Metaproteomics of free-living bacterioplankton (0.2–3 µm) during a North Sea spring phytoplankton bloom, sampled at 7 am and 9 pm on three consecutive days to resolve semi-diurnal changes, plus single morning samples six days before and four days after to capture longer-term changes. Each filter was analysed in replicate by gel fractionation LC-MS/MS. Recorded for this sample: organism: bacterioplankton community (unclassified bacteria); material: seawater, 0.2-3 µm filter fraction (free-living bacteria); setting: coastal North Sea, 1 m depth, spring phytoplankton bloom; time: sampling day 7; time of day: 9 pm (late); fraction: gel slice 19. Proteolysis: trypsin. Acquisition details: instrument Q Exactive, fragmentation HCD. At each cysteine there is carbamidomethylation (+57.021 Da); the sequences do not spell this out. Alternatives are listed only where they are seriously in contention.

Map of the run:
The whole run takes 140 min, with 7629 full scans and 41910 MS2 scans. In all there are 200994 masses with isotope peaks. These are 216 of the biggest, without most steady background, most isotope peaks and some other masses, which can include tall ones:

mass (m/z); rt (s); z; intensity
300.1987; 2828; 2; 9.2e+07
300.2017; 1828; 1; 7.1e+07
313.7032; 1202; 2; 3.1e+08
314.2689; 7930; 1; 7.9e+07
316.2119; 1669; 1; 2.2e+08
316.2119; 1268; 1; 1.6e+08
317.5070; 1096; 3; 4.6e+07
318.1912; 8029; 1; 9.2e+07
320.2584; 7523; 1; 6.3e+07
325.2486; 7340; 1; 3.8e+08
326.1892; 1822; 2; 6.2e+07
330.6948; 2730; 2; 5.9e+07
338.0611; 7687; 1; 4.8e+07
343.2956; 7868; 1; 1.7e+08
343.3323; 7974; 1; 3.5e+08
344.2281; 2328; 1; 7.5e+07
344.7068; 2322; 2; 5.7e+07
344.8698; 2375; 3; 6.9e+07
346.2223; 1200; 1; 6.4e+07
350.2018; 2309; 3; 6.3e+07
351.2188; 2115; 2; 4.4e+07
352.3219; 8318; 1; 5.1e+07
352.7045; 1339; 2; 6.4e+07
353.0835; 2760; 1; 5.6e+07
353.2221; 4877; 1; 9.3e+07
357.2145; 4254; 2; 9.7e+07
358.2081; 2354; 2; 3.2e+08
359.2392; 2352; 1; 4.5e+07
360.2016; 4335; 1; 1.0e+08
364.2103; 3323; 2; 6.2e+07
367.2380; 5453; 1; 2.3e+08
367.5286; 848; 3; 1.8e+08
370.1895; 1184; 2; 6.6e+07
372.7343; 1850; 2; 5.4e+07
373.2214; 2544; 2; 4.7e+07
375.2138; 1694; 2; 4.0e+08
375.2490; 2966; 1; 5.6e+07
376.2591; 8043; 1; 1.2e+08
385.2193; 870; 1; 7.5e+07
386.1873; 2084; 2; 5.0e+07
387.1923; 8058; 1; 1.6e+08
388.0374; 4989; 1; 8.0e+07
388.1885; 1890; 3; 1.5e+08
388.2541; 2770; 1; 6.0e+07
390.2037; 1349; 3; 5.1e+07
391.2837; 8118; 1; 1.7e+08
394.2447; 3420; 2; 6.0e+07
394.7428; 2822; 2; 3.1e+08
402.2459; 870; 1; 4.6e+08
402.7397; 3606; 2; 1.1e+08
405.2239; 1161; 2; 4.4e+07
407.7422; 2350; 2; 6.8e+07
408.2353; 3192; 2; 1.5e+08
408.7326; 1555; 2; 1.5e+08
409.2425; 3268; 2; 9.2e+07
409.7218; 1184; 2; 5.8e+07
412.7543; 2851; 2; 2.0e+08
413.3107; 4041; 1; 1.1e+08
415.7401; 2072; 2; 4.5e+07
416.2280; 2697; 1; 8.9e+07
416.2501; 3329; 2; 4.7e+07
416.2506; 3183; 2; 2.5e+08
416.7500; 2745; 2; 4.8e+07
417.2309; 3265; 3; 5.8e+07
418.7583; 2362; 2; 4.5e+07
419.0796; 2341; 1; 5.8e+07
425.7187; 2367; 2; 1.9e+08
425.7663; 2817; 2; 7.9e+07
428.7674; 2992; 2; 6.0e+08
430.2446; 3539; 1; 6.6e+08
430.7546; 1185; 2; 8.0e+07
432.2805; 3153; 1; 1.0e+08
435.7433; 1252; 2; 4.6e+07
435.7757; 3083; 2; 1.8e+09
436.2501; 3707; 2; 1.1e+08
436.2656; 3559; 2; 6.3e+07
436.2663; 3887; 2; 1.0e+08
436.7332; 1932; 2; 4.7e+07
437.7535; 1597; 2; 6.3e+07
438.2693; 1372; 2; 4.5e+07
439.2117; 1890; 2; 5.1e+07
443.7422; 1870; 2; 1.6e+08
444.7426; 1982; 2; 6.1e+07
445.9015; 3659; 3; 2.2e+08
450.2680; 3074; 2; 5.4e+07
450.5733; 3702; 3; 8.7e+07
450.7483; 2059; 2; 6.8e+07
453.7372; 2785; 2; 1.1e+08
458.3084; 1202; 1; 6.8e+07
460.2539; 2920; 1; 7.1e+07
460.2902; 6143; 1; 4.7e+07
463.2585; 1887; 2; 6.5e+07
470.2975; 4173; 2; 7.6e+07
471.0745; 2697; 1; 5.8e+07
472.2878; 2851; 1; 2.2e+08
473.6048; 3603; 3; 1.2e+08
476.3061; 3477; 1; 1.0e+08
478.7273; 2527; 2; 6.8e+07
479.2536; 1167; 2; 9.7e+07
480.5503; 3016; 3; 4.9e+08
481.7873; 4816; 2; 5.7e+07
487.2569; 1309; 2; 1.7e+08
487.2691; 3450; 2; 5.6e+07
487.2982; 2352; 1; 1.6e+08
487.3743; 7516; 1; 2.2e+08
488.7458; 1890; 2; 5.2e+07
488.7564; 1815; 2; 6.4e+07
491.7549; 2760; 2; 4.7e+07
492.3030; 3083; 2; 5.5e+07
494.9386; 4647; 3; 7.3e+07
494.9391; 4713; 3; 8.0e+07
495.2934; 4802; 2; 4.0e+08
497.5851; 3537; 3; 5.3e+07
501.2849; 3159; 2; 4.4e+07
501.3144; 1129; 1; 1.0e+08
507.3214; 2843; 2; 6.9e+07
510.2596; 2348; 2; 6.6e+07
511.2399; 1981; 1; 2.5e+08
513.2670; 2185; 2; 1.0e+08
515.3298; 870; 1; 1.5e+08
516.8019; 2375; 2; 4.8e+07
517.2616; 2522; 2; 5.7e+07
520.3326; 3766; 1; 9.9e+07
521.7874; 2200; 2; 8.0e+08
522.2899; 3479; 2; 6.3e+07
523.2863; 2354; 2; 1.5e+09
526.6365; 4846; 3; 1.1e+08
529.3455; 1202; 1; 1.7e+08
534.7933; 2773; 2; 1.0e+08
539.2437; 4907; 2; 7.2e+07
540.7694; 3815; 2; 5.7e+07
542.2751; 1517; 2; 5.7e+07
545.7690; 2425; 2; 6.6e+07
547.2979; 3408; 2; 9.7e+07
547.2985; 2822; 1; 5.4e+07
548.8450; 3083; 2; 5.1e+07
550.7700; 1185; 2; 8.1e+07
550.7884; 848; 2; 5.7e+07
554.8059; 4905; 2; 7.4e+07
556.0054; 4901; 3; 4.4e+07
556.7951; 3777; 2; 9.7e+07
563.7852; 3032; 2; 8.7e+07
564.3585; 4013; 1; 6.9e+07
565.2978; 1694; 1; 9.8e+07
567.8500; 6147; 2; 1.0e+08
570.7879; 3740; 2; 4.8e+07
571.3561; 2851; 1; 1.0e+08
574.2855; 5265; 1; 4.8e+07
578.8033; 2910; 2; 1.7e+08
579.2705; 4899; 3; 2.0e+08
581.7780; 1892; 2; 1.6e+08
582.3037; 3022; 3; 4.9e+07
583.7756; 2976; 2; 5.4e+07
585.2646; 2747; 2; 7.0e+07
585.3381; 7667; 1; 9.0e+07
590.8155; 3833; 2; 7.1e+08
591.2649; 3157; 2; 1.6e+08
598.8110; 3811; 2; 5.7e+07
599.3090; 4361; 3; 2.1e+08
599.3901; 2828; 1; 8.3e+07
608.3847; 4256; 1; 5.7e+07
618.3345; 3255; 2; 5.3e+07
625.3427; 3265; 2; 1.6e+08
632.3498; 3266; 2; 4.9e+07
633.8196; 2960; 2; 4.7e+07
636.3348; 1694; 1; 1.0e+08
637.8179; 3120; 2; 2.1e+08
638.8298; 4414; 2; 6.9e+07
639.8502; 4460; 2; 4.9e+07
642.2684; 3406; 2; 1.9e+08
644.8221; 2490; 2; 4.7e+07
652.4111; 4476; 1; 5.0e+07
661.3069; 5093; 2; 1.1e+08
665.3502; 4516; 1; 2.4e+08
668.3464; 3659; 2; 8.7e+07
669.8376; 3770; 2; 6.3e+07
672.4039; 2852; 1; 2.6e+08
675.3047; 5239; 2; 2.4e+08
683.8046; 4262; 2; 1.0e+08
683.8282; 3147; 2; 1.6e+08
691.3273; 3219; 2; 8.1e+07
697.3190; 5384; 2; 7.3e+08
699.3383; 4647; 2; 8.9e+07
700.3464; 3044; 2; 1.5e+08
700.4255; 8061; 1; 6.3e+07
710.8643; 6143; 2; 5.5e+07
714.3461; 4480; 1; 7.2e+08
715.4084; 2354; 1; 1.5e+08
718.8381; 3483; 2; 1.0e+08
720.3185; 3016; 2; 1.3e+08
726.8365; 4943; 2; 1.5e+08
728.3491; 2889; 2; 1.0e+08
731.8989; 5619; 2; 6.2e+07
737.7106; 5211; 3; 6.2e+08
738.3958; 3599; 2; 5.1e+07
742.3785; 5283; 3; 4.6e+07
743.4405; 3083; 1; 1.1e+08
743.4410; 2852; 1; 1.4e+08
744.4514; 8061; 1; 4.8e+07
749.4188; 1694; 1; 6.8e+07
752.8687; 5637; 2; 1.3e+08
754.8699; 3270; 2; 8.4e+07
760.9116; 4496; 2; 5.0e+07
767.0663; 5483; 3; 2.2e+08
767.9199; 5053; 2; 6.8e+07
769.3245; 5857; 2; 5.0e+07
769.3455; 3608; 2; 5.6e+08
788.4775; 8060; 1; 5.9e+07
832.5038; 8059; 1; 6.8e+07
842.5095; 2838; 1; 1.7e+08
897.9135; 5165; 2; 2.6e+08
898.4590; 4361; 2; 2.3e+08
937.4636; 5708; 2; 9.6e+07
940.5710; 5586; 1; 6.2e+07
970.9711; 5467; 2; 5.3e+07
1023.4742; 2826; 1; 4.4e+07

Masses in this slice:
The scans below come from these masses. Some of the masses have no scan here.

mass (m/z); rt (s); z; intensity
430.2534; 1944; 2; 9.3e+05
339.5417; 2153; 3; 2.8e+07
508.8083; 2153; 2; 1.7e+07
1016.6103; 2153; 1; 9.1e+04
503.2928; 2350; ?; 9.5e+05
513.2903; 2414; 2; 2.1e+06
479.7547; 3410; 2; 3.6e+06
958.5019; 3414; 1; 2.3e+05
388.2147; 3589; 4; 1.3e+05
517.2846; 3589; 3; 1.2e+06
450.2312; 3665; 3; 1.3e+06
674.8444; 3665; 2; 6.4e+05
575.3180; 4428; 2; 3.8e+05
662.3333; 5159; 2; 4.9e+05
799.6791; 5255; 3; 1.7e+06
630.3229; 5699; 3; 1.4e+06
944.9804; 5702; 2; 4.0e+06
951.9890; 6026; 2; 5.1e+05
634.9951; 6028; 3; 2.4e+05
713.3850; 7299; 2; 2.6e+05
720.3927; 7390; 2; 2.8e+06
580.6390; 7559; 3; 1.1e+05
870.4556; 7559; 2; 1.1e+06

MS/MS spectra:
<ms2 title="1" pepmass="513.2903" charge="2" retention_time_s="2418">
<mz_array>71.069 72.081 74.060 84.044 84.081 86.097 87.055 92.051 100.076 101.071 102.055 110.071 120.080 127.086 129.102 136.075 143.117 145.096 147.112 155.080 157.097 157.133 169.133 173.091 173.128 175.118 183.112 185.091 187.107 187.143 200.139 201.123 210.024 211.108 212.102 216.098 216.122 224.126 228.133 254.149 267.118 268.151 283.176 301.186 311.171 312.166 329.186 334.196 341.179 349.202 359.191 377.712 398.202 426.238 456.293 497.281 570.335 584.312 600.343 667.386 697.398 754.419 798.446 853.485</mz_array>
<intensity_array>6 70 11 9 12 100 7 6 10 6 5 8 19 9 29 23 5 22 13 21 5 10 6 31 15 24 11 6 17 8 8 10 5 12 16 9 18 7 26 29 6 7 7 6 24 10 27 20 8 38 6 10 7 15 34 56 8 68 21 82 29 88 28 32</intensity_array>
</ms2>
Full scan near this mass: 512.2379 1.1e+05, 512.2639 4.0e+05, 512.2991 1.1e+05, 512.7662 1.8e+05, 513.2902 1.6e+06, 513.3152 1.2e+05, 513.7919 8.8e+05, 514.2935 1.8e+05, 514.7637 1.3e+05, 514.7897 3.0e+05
Best hit: LNTLSPAPGR
ID confidence: near certain, 99%
Fragment matches:
- 86.097: imm. L/I
- 584.312: y(6)
- 497.281: y(5)
- 349.202: y(7)++
- 798.446: y(8)
- 329.186: b(3)
- 228.133: b(2)
- 175.118: y(1)
- 311.171: b(3)-H2O
- 211.108: b(2)-NH3
- 74.060: imm. T
- 312.166: y(3)-NH3
- 200.139: a(2)
- 87.055: imm. N
- 301.186: a(3)

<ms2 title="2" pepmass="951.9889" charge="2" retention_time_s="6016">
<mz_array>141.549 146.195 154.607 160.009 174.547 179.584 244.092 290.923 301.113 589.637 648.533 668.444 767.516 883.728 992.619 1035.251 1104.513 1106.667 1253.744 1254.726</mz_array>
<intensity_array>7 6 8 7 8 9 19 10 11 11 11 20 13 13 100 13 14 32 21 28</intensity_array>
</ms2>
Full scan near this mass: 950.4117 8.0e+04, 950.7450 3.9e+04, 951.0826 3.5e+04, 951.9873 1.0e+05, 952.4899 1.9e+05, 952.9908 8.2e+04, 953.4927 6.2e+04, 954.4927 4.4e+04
Best hit: NEGADYFNPQVGPVILR(+14.02)
ID confidence: long shot, 35%
Fragment matches:
- 992.619: y(9)
- 1106.667: y(10)
- 1253.744: y(11)
- 668.444: y(6)
- 244.092: b(2)
- 767.516: y(7)
- 301.113: b(3)

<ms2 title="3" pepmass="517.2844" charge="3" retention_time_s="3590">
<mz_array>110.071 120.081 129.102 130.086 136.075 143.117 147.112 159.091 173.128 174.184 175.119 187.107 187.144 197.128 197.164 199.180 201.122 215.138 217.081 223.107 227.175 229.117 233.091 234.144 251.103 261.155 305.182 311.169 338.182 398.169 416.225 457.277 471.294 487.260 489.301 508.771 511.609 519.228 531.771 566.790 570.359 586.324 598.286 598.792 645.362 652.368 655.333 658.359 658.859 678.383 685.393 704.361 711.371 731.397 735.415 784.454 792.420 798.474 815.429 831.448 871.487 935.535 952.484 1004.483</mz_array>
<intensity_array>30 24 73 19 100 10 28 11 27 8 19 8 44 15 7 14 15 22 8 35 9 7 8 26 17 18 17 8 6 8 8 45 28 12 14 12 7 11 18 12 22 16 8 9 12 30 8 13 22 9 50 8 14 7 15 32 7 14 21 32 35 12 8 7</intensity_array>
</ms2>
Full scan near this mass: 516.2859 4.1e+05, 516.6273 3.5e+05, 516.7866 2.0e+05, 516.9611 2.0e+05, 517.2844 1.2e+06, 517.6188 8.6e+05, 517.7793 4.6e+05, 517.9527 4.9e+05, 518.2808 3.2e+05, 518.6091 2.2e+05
Best hit: KLIDQHYYAIASK
ID confidence: near certain, 99%
Fragment matches:
- 136.075: imm. Y
- 129.102: y(1)-H2O
- 110.071: imm. H
- 652.368: y(6)
- 471.294: y(5)-H2O
- 147.112: y(1)
- 234.144: y(2)
- 658.859: b(11)++
- 815.429: y(7)
- 130.086: y(1)-NH3
- 531.771: y(9)-H2O++
- 305.182: y(3)
- 201.122: y(4)-NH3++
- 735.415: b(6)
- 711.371: y(12)++
- 489.301: y(5)
- 566.790: b(9)++
- 598.792: y(10)++ M+1
- 952.484: y(8)
- 598.286: y(10)++
- 398.169: int(YYA)
- 511.609: p-NH3+++

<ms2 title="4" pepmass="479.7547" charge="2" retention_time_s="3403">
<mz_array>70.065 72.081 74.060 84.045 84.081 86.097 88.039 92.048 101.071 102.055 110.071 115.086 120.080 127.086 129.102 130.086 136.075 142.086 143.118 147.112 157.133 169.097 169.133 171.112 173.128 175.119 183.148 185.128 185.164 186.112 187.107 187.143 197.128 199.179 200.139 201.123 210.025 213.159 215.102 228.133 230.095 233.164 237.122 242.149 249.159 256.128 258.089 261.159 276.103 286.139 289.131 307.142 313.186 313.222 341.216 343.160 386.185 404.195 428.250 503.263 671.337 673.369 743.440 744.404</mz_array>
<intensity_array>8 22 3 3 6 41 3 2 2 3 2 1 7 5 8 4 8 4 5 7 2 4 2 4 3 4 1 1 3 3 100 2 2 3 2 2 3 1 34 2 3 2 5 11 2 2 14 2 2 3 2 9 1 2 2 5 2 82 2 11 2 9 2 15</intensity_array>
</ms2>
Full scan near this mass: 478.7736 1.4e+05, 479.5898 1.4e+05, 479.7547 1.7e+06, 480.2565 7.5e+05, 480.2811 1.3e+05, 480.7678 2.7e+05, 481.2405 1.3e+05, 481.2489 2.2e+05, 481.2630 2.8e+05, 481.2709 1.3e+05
Best hit: DVAGLVPCK
ID confidence: near certain, 99%
Fragment matches:
- 187.107: a(2)
- 404.195: y(3)
- 86.097: imm. L/I
- 215.102: b(2)
- 72.081: imm. V
- 744.404: y(7)
- 258.089: int(PC)
- 242.149: int(AGL)
- 503.263: y(4)
- 673.369: y(6)
- 307.142: y(2)
- 70.065: imm. P
- 129.102: y(1)-H2O
- 147.112: y(1)
- 84.081: imm. K-NH3
- 143.118: int(VA-CO)
- 343.160: b(4)
- 171.112: int(VA)
- 130.086: y(1)-NH3
- 88.039: a(1)
- 286.139: b(3)
- 185.164: int(LV-CO)
- 230.095: int(PC-CO)
- 386.185: y(3)-H2O
- 197.128: int(VP)
- 228.133: int(VAG)
- 341.216: int(VAGL)
- 289.131: y(2)-H2O
- 169.133: int(VP-CO)
- 213.159: int(LV)

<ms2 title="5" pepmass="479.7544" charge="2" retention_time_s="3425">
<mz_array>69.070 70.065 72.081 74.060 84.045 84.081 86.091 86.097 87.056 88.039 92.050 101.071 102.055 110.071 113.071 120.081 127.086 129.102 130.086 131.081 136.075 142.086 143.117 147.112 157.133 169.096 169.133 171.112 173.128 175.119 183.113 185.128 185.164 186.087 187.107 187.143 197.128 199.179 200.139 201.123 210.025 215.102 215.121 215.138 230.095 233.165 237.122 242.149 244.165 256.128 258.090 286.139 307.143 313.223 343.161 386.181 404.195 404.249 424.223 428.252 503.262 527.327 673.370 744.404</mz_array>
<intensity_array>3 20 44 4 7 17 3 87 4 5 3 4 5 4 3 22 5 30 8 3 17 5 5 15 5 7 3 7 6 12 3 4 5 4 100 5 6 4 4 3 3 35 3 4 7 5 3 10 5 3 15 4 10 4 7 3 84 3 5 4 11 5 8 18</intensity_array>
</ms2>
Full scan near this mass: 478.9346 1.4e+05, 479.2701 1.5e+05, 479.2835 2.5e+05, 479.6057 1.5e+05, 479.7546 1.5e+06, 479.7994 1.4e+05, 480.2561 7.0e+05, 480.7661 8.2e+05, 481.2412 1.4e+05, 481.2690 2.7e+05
Same precursor as scan 4 and at about the same time. The peaks in common include that scan's b(3), b(4), y(1), y(2), y(3), y(4), y(6) and y(7).
Best hit: DVAGLVPCK
ID confidence: near certain, 99%
Fragment matches:
- 187.107: a(2)
- 86.097: imm. L/I
- 404.195: y(3)
- 72.081: imm. V
- 215.102: b(2)
- 129.102: y(1)-H2O
- 70.065: imm. P
- 744.404: y(7)
- 84.081: imm. K-NH3
- 147.112: y(1)
- 258.090: int(PC)
- 503.262: y(4)
- 242.149: int(AGL)
- 307.143: y(2)
- 130.086: y(1)-NH3
- 673.370: y(6)
- 343.161: b(4)
- 230.095: int(PC-CO)
- 171.112: int(VA)
- 197.128: int(VP)
- 88.039: a(1)
- 143.117: int(VA-CO)
- 286.139: b(3)
- 169.133: int(VP-CO)
- 386.181: y(3)-H2O

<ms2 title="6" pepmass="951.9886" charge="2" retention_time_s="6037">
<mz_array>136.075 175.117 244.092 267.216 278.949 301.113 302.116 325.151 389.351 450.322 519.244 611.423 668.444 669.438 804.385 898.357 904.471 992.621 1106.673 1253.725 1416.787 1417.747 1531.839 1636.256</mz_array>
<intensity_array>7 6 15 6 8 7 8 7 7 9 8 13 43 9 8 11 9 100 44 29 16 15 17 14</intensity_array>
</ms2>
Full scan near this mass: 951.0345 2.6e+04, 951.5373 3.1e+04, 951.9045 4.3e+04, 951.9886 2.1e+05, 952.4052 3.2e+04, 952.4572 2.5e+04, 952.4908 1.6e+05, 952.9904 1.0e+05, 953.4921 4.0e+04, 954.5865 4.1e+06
Best hit: NEGADYFNPQVGPVILR(+14.02)
ID confidence: toss-up, 45%
Fragment matches:
- 992.621: y(9)
- 1106.673: y(10)
- 668.444: y(6)
- 1253.725: y(11)
- 1531.839: y(13)
- 1416.787: y(12)
- 244.092: b(2)
- 611.423: y(5)
- 301.113: b(3)
- 136.075: imm. Y

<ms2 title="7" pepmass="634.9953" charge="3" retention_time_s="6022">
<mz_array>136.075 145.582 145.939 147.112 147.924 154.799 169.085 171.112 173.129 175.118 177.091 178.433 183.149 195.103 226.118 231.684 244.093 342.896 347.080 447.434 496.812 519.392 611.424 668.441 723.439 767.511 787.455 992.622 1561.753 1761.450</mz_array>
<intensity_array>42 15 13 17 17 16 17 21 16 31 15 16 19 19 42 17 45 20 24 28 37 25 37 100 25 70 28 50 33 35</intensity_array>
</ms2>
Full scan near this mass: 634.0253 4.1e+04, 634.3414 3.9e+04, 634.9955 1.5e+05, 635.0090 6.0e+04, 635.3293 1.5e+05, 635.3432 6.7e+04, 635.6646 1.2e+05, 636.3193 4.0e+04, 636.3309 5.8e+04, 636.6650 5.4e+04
Best hit: no confident match

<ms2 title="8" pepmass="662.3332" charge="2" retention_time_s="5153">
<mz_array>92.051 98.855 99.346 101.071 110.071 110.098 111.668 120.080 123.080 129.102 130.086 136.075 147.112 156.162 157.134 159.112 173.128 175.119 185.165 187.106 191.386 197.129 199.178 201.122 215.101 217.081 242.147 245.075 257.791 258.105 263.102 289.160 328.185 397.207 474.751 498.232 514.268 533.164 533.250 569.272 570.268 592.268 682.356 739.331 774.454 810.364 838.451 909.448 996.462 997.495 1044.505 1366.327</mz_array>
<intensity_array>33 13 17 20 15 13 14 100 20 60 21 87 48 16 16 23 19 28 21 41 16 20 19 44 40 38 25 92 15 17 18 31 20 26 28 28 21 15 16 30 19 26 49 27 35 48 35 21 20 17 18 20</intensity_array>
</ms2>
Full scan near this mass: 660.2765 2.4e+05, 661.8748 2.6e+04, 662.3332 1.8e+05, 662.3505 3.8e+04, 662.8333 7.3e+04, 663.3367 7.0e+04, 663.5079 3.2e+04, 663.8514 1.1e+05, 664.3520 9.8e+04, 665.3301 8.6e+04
Best hit: DVLSVAFSTDNR
ID confidence: very likely, 95%
Fragment matches:
- 120.080: imm. F
- 810.364: y(7)
- 187.106: a(2)
- 215.101: b(2)
- 289.160: y(2)
- 175.119: y(1)
- 739.331: y(6)
- 397.207: b(4)-H2O
- 592.268: y(5)
- 909.448: y(8)
- 996.462: y(9)
- 328.185: b(3)

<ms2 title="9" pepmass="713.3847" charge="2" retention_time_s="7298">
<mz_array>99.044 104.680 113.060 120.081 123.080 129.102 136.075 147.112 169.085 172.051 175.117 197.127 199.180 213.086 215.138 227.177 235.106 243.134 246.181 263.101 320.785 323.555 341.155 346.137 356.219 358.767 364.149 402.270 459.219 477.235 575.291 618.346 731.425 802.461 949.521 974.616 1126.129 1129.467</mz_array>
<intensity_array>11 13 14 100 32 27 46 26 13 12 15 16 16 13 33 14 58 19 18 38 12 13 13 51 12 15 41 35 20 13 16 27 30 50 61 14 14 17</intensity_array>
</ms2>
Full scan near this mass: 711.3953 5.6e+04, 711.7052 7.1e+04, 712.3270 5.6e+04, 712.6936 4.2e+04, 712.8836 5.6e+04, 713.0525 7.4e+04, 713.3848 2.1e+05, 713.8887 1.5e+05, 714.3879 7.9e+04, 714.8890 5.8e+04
Best hit: DFTLFALTDGVVK
ID confidence: near certain, 99%
Fragment matches:
- 120.081: imm. F
- 949.521: y(9)
- 235.106: a(2)
- 346.137: b(3)-H2O
- 802.461: y(8)
- 364.149: b(3)
- 263.101: b(2)
- 402.270: y(4)
- 215.138: int(TL)
- 731.425: y(7)
- 618.346: y(6)
- 129.102: y(1)-H2O
- 147.112: y(1)
- 459.219: b(4)-H2O
- 246.181: y(2)
- 197.127: int(TL-H2O)
- 477.235: b(4)

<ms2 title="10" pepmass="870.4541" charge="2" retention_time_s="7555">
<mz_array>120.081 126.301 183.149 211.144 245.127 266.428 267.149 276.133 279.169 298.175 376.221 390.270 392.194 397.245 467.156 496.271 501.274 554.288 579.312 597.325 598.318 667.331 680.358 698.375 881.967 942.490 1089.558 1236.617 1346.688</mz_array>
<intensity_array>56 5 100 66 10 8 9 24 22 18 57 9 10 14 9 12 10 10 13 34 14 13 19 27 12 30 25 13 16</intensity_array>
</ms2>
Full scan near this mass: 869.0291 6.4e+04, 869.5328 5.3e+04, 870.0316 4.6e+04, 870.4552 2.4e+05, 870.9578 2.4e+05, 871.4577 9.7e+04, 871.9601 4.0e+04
Best hit: TPVVAETPFFFQPIF
ID confidence: near certain, 99%
Fragment matches:
- 183.149: int(PI-CO)
- 211.144: int(PI)
- 376.221: y(3)
- 120.081: imm. F
- 597.325: b(6)
- 942.490: b(9)
- 698.375: b(7)
- 1089.558: b(10)
- 276.133: int(FQ)
- 279.169: y(2)
- 680.358: b(7)-H2O
- 298.175: b(3)
- 397.245: b(4)
- 1236.617: b(11)
- 579.312: b(6)-H2O
- 245.127: int(PF)
- 392.194: int(PFF)

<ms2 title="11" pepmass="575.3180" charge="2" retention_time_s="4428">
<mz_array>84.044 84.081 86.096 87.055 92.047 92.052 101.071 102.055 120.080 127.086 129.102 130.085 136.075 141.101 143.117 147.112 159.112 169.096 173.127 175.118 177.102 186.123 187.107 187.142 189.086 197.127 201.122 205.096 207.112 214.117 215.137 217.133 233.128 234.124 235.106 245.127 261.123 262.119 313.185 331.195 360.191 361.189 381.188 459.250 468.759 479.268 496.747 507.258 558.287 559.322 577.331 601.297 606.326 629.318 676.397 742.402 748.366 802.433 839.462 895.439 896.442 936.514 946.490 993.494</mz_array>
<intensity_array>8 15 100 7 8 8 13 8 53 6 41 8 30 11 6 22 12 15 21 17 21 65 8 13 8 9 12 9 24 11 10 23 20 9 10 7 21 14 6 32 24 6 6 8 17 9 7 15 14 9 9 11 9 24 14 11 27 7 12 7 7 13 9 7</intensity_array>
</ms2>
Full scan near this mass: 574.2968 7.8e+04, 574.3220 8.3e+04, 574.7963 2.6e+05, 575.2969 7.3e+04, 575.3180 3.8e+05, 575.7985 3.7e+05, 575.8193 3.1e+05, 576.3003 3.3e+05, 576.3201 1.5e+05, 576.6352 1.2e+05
Best hit: NVPYVFVPSK
ID confidence: very likely, 95%
Fragment matches:
- 186.123: a(2)
- 120.080: imm. F
- 129.102: y(1)-H2O
- 331.195: y(3)
- 136.075: imm. Y
- 360.191: int(VPY)
- 147.112: y(1)
- 468.759: y(8)++
- 84.081: imm. K-NH3
- 507.258: int(PYVF)
- 676.397: y(6)
- 936.514: y(8)
- 839.462: y(7)
- 214.117: b(2)
- 606.326: int(PYVFV)
- 559.322: y(5)-H2O
- 577.331: y(5)
- 130.085: y(1)-NH3
- 87.055: a(1)
- 313.185: y(3)-H2O

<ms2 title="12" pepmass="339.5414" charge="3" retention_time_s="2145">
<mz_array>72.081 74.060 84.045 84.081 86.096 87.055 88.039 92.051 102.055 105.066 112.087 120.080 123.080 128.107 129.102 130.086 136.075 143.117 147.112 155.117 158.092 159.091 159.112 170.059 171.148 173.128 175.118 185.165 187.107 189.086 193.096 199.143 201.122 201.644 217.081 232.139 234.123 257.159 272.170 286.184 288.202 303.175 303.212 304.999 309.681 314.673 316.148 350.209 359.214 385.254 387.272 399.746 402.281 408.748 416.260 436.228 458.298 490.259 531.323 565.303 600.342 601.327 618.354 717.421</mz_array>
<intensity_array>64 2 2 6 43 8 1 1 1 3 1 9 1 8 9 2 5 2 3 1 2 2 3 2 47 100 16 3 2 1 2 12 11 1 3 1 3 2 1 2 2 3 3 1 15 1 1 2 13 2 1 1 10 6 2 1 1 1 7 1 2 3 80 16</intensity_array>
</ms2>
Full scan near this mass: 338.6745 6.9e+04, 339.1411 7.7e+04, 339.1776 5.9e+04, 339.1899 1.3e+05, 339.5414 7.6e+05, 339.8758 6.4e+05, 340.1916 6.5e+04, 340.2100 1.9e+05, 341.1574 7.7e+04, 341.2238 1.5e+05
Best hit: SIVVSEVKR
ID confidence: near certain, 99%
Fragment matches:
- 173.128: a(2)
- 618.354: y(5)
- 72.081: imm. V
- 171.148: int(VV-CO)
- 86.096: imm. L/I
- 175.118: y(1)
- 717.421: y(6)
- 309.681: y(5)++
- 359.214: y(6)++
- 199.143: int(VV)
- 201.122: b(2)
- 402.281: y(3)
- 531.323: y(4)
- 408.748: y(7)++
- 84.081: imm. K-NH3
- 217.081: int(SE)
- 601.327: y(5)-NH3
- 159.112: int(VS-CO)
- 303.212: y(2)
- 600.342: y(5)-H2O
- 257.159: y(4)-H2O++
- 350.209: y(6)-H2O++
- 84.045: imm. E-H2O
- 286.184: y(2)-NH3
- 385.254: y(3)-NH3
- 187.107: int(VS)
- 158.092: y(1)-NH3
- 102.055: imm. E
- 201.644: y(3)++
- 189.086: int(SE-CO)
- 399.746: y(7)-H2O++
- 316.148: int(VSE)
- 112.087: imm. R-NH3

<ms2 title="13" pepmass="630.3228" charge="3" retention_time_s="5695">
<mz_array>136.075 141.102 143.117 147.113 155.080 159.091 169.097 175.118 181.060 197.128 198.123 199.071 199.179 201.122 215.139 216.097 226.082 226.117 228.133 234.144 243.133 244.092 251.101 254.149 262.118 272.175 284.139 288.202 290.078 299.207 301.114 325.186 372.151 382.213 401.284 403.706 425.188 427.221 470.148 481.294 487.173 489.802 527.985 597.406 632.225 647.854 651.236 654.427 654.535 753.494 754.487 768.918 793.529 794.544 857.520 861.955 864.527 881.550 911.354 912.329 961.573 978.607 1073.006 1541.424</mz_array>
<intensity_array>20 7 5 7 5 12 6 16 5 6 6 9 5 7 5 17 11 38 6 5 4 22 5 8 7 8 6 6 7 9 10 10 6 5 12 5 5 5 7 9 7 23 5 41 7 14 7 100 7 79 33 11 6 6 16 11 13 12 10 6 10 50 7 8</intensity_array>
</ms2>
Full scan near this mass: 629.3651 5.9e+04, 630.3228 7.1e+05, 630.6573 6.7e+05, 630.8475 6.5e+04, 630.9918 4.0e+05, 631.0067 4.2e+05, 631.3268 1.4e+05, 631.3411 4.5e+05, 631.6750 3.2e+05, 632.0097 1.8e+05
Best hit: NEGADYFNPQVGPVILR
ID confidence: near certain, 99%
Fragment matches:
- 654.427: y(6)
- 753.494: y(7)
- 978.607: y(9)
- 597.406: y(5)
- 226.117: int(PQ)
- 489.802: y(9)++
- 244.092: b(2)
- 136.075: imm. Y
- 216.097: a(2)
- 175.118: y(1)
- 864.527: y(8)-NH3
- 881.550: y(8)
- 401.284: y(3)
- 226.082: b(2)-H2O
- 301.114: b(3)
- 961.573: y(9)-NH3
- 325.186: int(PQV)
- 911.354: b(8)
- 481.294: y(9)-NH3++
- 299.207: y(5)++
- 254.149: int(VGP)
- 487.173: b(5)
- 470.148: b(5)-NH3
- 632.225: b(6)-H2O
- 262.118: int(FN)
- 288.202: y(2)
- 197.128: int(PV)
- 228.133: int(QV)
- 372.151: b(4)
- 198.123: int(PQ-CO)
- 155.080: int(GP)

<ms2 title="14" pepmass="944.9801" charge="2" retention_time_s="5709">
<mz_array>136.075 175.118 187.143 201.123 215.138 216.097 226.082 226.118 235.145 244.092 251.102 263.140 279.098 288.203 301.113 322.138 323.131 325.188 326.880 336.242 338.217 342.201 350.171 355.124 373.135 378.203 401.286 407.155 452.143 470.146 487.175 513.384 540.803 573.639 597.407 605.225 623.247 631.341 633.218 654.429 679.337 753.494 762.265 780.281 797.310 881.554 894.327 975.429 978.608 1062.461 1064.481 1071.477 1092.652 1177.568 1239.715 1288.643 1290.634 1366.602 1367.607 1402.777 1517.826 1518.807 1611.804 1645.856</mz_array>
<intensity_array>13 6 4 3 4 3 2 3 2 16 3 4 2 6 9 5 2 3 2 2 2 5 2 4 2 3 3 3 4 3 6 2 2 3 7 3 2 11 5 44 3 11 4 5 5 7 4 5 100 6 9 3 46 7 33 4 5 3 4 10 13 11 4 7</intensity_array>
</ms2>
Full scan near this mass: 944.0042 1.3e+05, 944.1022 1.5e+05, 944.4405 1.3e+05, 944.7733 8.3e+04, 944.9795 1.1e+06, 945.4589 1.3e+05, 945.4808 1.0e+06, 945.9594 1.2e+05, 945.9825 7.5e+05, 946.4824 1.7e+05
The same neutral mass as scan 13, at another charge and at about the same time. The peaks in common include scan 13's y(1), y(2), y(3), y(5), y(6), y(7), y(8) and y(9).
Best hit: NEGADYFNPQVGPVILR
ID confidence: near certain, 99%
Fragment matches:
- 978.608: y(9)
- 1092.652: y(10)
- 654.429: y(6)
- 1239.715: y(11)
- 244.092: b(2)
- 136.075: imm. Y
- 753.494: y(7)
- 1402.777: y(12)
- 301.113: b(3)
- 1645.856: y(15)
- 597.407: y(5)
- 881.554: y(8)
- 175.118: y(1)
- 487.175: b(5)
- 288.203: y(2)
- 633.218: b(6)-NH3
- 797.310: b(7)
- 780.281: b(7)-NH3
- 894.327: b(8)-NH3
- 355.124: b(4)-NH3
- 401.286: y(3)
- 325.188: int(PQV)
- 251.102: int(DY-CO)
- 216.097: a(2)
- 470.146: b(5)-NH3
- 407.155: int(GADY)
- 226.118: int(PQ)
- 279.098: int(DY)
- 226.082: b(2)-H2O
- 373.135: int(EGAD)

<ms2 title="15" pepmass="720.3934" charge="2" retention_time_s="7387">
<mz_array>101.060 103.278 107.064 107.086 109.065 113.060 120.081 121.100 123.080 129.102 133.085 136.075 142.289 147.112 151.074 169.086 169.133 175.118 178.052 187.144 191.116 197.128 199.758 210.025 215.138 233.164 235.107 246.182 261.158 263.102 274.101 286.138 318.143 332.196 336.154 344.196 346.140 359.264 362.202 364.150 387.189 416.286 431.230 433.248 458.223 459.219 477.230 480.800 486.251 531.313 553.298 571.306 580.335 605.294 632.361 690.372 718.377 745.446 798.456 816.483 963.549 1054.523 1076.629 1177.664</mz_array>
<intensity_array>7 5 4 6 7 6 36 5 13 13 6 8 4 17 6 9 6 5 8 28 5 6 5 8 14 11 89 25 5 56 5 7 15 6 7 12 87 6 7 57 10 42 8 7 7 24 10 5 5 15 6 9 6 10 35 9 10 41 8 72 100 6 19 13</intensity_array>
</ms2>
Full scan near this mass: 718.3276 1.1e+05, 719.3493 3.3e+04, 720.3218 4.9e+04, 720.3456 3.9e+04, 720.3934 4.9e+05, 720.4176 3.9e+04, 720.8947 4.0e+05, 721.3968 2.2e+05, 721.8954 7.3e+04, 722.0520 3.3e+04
Best hit: not identified

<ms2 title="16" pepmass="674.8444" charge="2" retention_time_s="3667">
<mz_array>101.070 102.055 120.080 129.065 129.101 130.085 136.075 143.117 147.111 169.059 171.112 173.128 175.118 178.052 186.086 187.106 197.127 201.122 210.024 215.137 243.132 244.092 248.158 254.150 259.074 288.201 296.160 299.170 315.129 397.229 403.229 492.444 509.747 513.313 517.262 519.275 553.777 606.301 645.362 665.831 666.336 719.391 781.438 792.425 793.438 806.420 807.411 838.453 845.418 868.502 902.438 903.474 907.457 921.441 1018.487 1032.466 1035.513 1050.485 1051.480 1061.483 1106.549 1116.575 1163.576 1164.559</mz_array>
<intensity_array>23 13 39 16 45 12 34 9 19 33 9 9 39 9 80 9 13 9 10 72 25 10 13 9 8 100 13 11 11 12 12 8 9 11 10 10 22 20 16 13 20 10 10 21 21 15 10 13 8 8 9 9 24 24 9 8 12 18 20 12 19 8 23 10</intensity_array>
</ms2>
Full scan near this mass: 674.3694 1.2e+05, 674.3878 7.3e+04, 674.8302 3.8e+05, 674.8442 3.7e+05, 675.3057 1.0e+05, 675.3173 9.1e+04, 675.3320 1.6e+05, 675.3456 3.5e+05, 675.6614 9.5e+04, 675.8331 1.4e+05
Best hit: EIAQDFKNDLR
ID confidence: near certain, 99%
Fragment matches:
- 288.201: y(2)
- 215.137: a(2)
- 120.080: imm. F
- 175.118: y(1)
- 243.132: b(2)
- 907.457: y(7)
- 101.070: imm. Q
- 553.777: y(9)++
- 792.425: y(6)
- 666.336: p-H2O++ M+1
- 1106.549: y(9)
- 645.362: y(5)
- 296.160: b(3)-H2O
- 102.055: a(1)
- 665.831: p-H2O++
- 1035.513: y(8)
- 403.229: y(3)
- 1061.483: b(9)
- 315.129: int(AQD)
- 244.092: int(QD)
- 517.262: y(4)
- 1018.487: y(8)-NH3
- 509.747: y(8)-NH3++

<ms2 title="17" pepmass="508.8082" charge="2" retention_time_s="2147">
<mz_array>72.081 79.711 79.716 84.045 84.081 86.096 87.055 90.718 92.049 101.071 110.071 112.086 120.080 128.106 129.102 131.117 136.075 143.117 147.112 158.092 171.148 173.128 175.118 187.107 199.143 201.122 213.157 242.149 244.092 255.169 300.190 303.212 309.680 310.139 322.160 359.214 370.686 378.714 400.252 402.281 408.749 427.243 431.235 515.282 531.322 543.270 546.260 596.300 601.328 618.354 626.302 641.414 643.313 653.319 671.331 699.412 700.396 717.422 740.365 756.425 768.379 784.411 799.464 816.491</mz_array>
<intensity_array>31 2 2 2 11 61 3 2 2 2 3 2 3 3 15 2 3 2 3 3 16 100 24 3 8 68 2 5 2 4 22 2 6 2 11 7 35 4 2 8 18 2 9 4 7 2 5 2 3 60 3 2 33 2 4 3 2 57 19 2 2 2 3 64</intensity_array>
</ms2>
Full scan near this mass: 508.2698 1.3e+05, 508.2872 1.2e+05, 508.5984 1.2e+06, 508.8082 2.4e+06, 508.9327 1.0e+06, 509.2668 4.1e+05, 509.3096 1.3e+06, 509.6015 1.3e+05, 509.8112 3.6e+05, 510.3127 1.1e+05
The same neutral mass as scan 12, in a different charge state and at about the same time. Shared peaks include scan 12's y(2), y(3), y(4), y(5), y(5)++, y(6), y(6)++ and y(7)++.
Best hit: SIVVSEVKR
ID confidence: near certain, 99%
Fragment matches:
- 173.128: a(2)
- 201.122: b(2)
- 816.491: y(7)
- 86.096: imm. L/I
- 618.354: y(5)
- 717.422: y(6)
- 72.081: imm. V
- 175.118: y(1)
- 300.190: b(3)
- 408.749: y(7)++
- 171.148: int(VV-CO)
- 84.081: imm. K-NH3
- 402.281: y(3)
- 199.143: int(VV)
- 531.322: y(4)
- 359.214: y(6)++
- 309.680: y(5)++
- 601.328: y(5)-NH3
- 187.107: int(VS)
- 799.464: y(7)-NH3
- 699.412: y(6)-H2O
- 158.092: y(1)-NH3
- 84.045: imm. E-H2O
- 303.212: y(2)
- 112.086: imm. R-NH3
- 700.396: y(6)-NH3
- 213.157: int(IV)

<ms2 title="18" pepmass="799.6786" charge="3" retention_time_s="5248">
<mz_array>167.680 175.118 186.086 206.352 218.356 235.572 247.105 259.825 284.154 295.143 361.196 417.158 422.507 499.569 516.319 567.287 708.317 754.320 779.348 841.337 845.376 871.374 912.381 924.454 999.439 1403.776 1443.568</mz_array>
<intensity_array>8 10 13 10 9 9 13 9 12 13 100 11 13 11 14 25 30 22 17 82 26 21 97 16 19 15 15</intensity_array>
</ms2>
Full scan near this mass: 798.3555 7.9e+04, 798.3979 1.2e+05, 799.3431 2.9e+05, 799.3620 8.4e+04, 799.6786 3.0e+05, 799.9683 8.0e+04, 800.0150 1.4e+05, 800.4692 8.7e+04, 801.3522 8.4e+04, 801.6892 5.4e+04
Best hit: KAEDTYYQANNWASYDDWR via the M+1 peak
ID confidence: very likely, 90%
Fragment matches:
- 361.196: y(2)
- 912.381: y(7)
- 841.337: y(6)
- 708.317: b(6)
- 754.320: y(5)
- 871.374: b(7)
- 999.439: b(8)
- 186.086: int(AN)
- 417.158: int(AEDT)
- 175.118: y(1)

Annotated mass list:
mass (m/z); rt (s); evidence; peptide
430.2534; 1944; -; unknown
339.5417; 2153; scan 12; SIVVSEVKR
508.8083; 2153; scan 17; SIVVSEVKR
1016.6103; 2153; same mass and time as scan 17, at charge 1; SIVVSEVKR
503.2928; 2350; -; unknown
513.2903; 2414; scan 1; LNTLSPAPGR
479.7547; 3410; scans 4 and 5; DVAGLVPCK
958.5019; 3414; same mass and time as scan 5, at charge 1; DVAGLVPCK
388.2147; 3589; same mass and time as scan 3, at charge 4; KLIDQHYYAIASK
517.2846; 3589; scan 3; KLIDQHYYAIASK
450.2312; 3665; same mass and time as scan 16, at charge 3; EIAQDFKNDLR
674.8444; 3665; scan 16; EIAQDFKNDLR
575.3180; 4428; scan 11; NVPYVFVPSK
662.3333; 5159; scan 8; DVLSVAFSTDNR
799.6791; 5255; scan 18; KAEDTYYQANNWASYDDWR via the M+1 peak
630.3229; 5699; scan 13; NEGADYFNPQVGPVILR
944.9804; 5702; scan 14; NEGADYFNPQVGPVILR
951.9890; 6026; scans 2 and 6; NEGADYFNPQVGPVILR(+14.02) (only a guess)
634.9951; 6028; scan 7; unknown
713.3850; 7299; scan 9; DFTLFALTDGVVK
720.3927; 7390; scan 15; unknown
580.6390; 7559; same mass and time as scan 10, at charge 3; TPVVAETPFFFQPIF
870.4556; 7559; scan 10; TPVVAETPFFFQPIF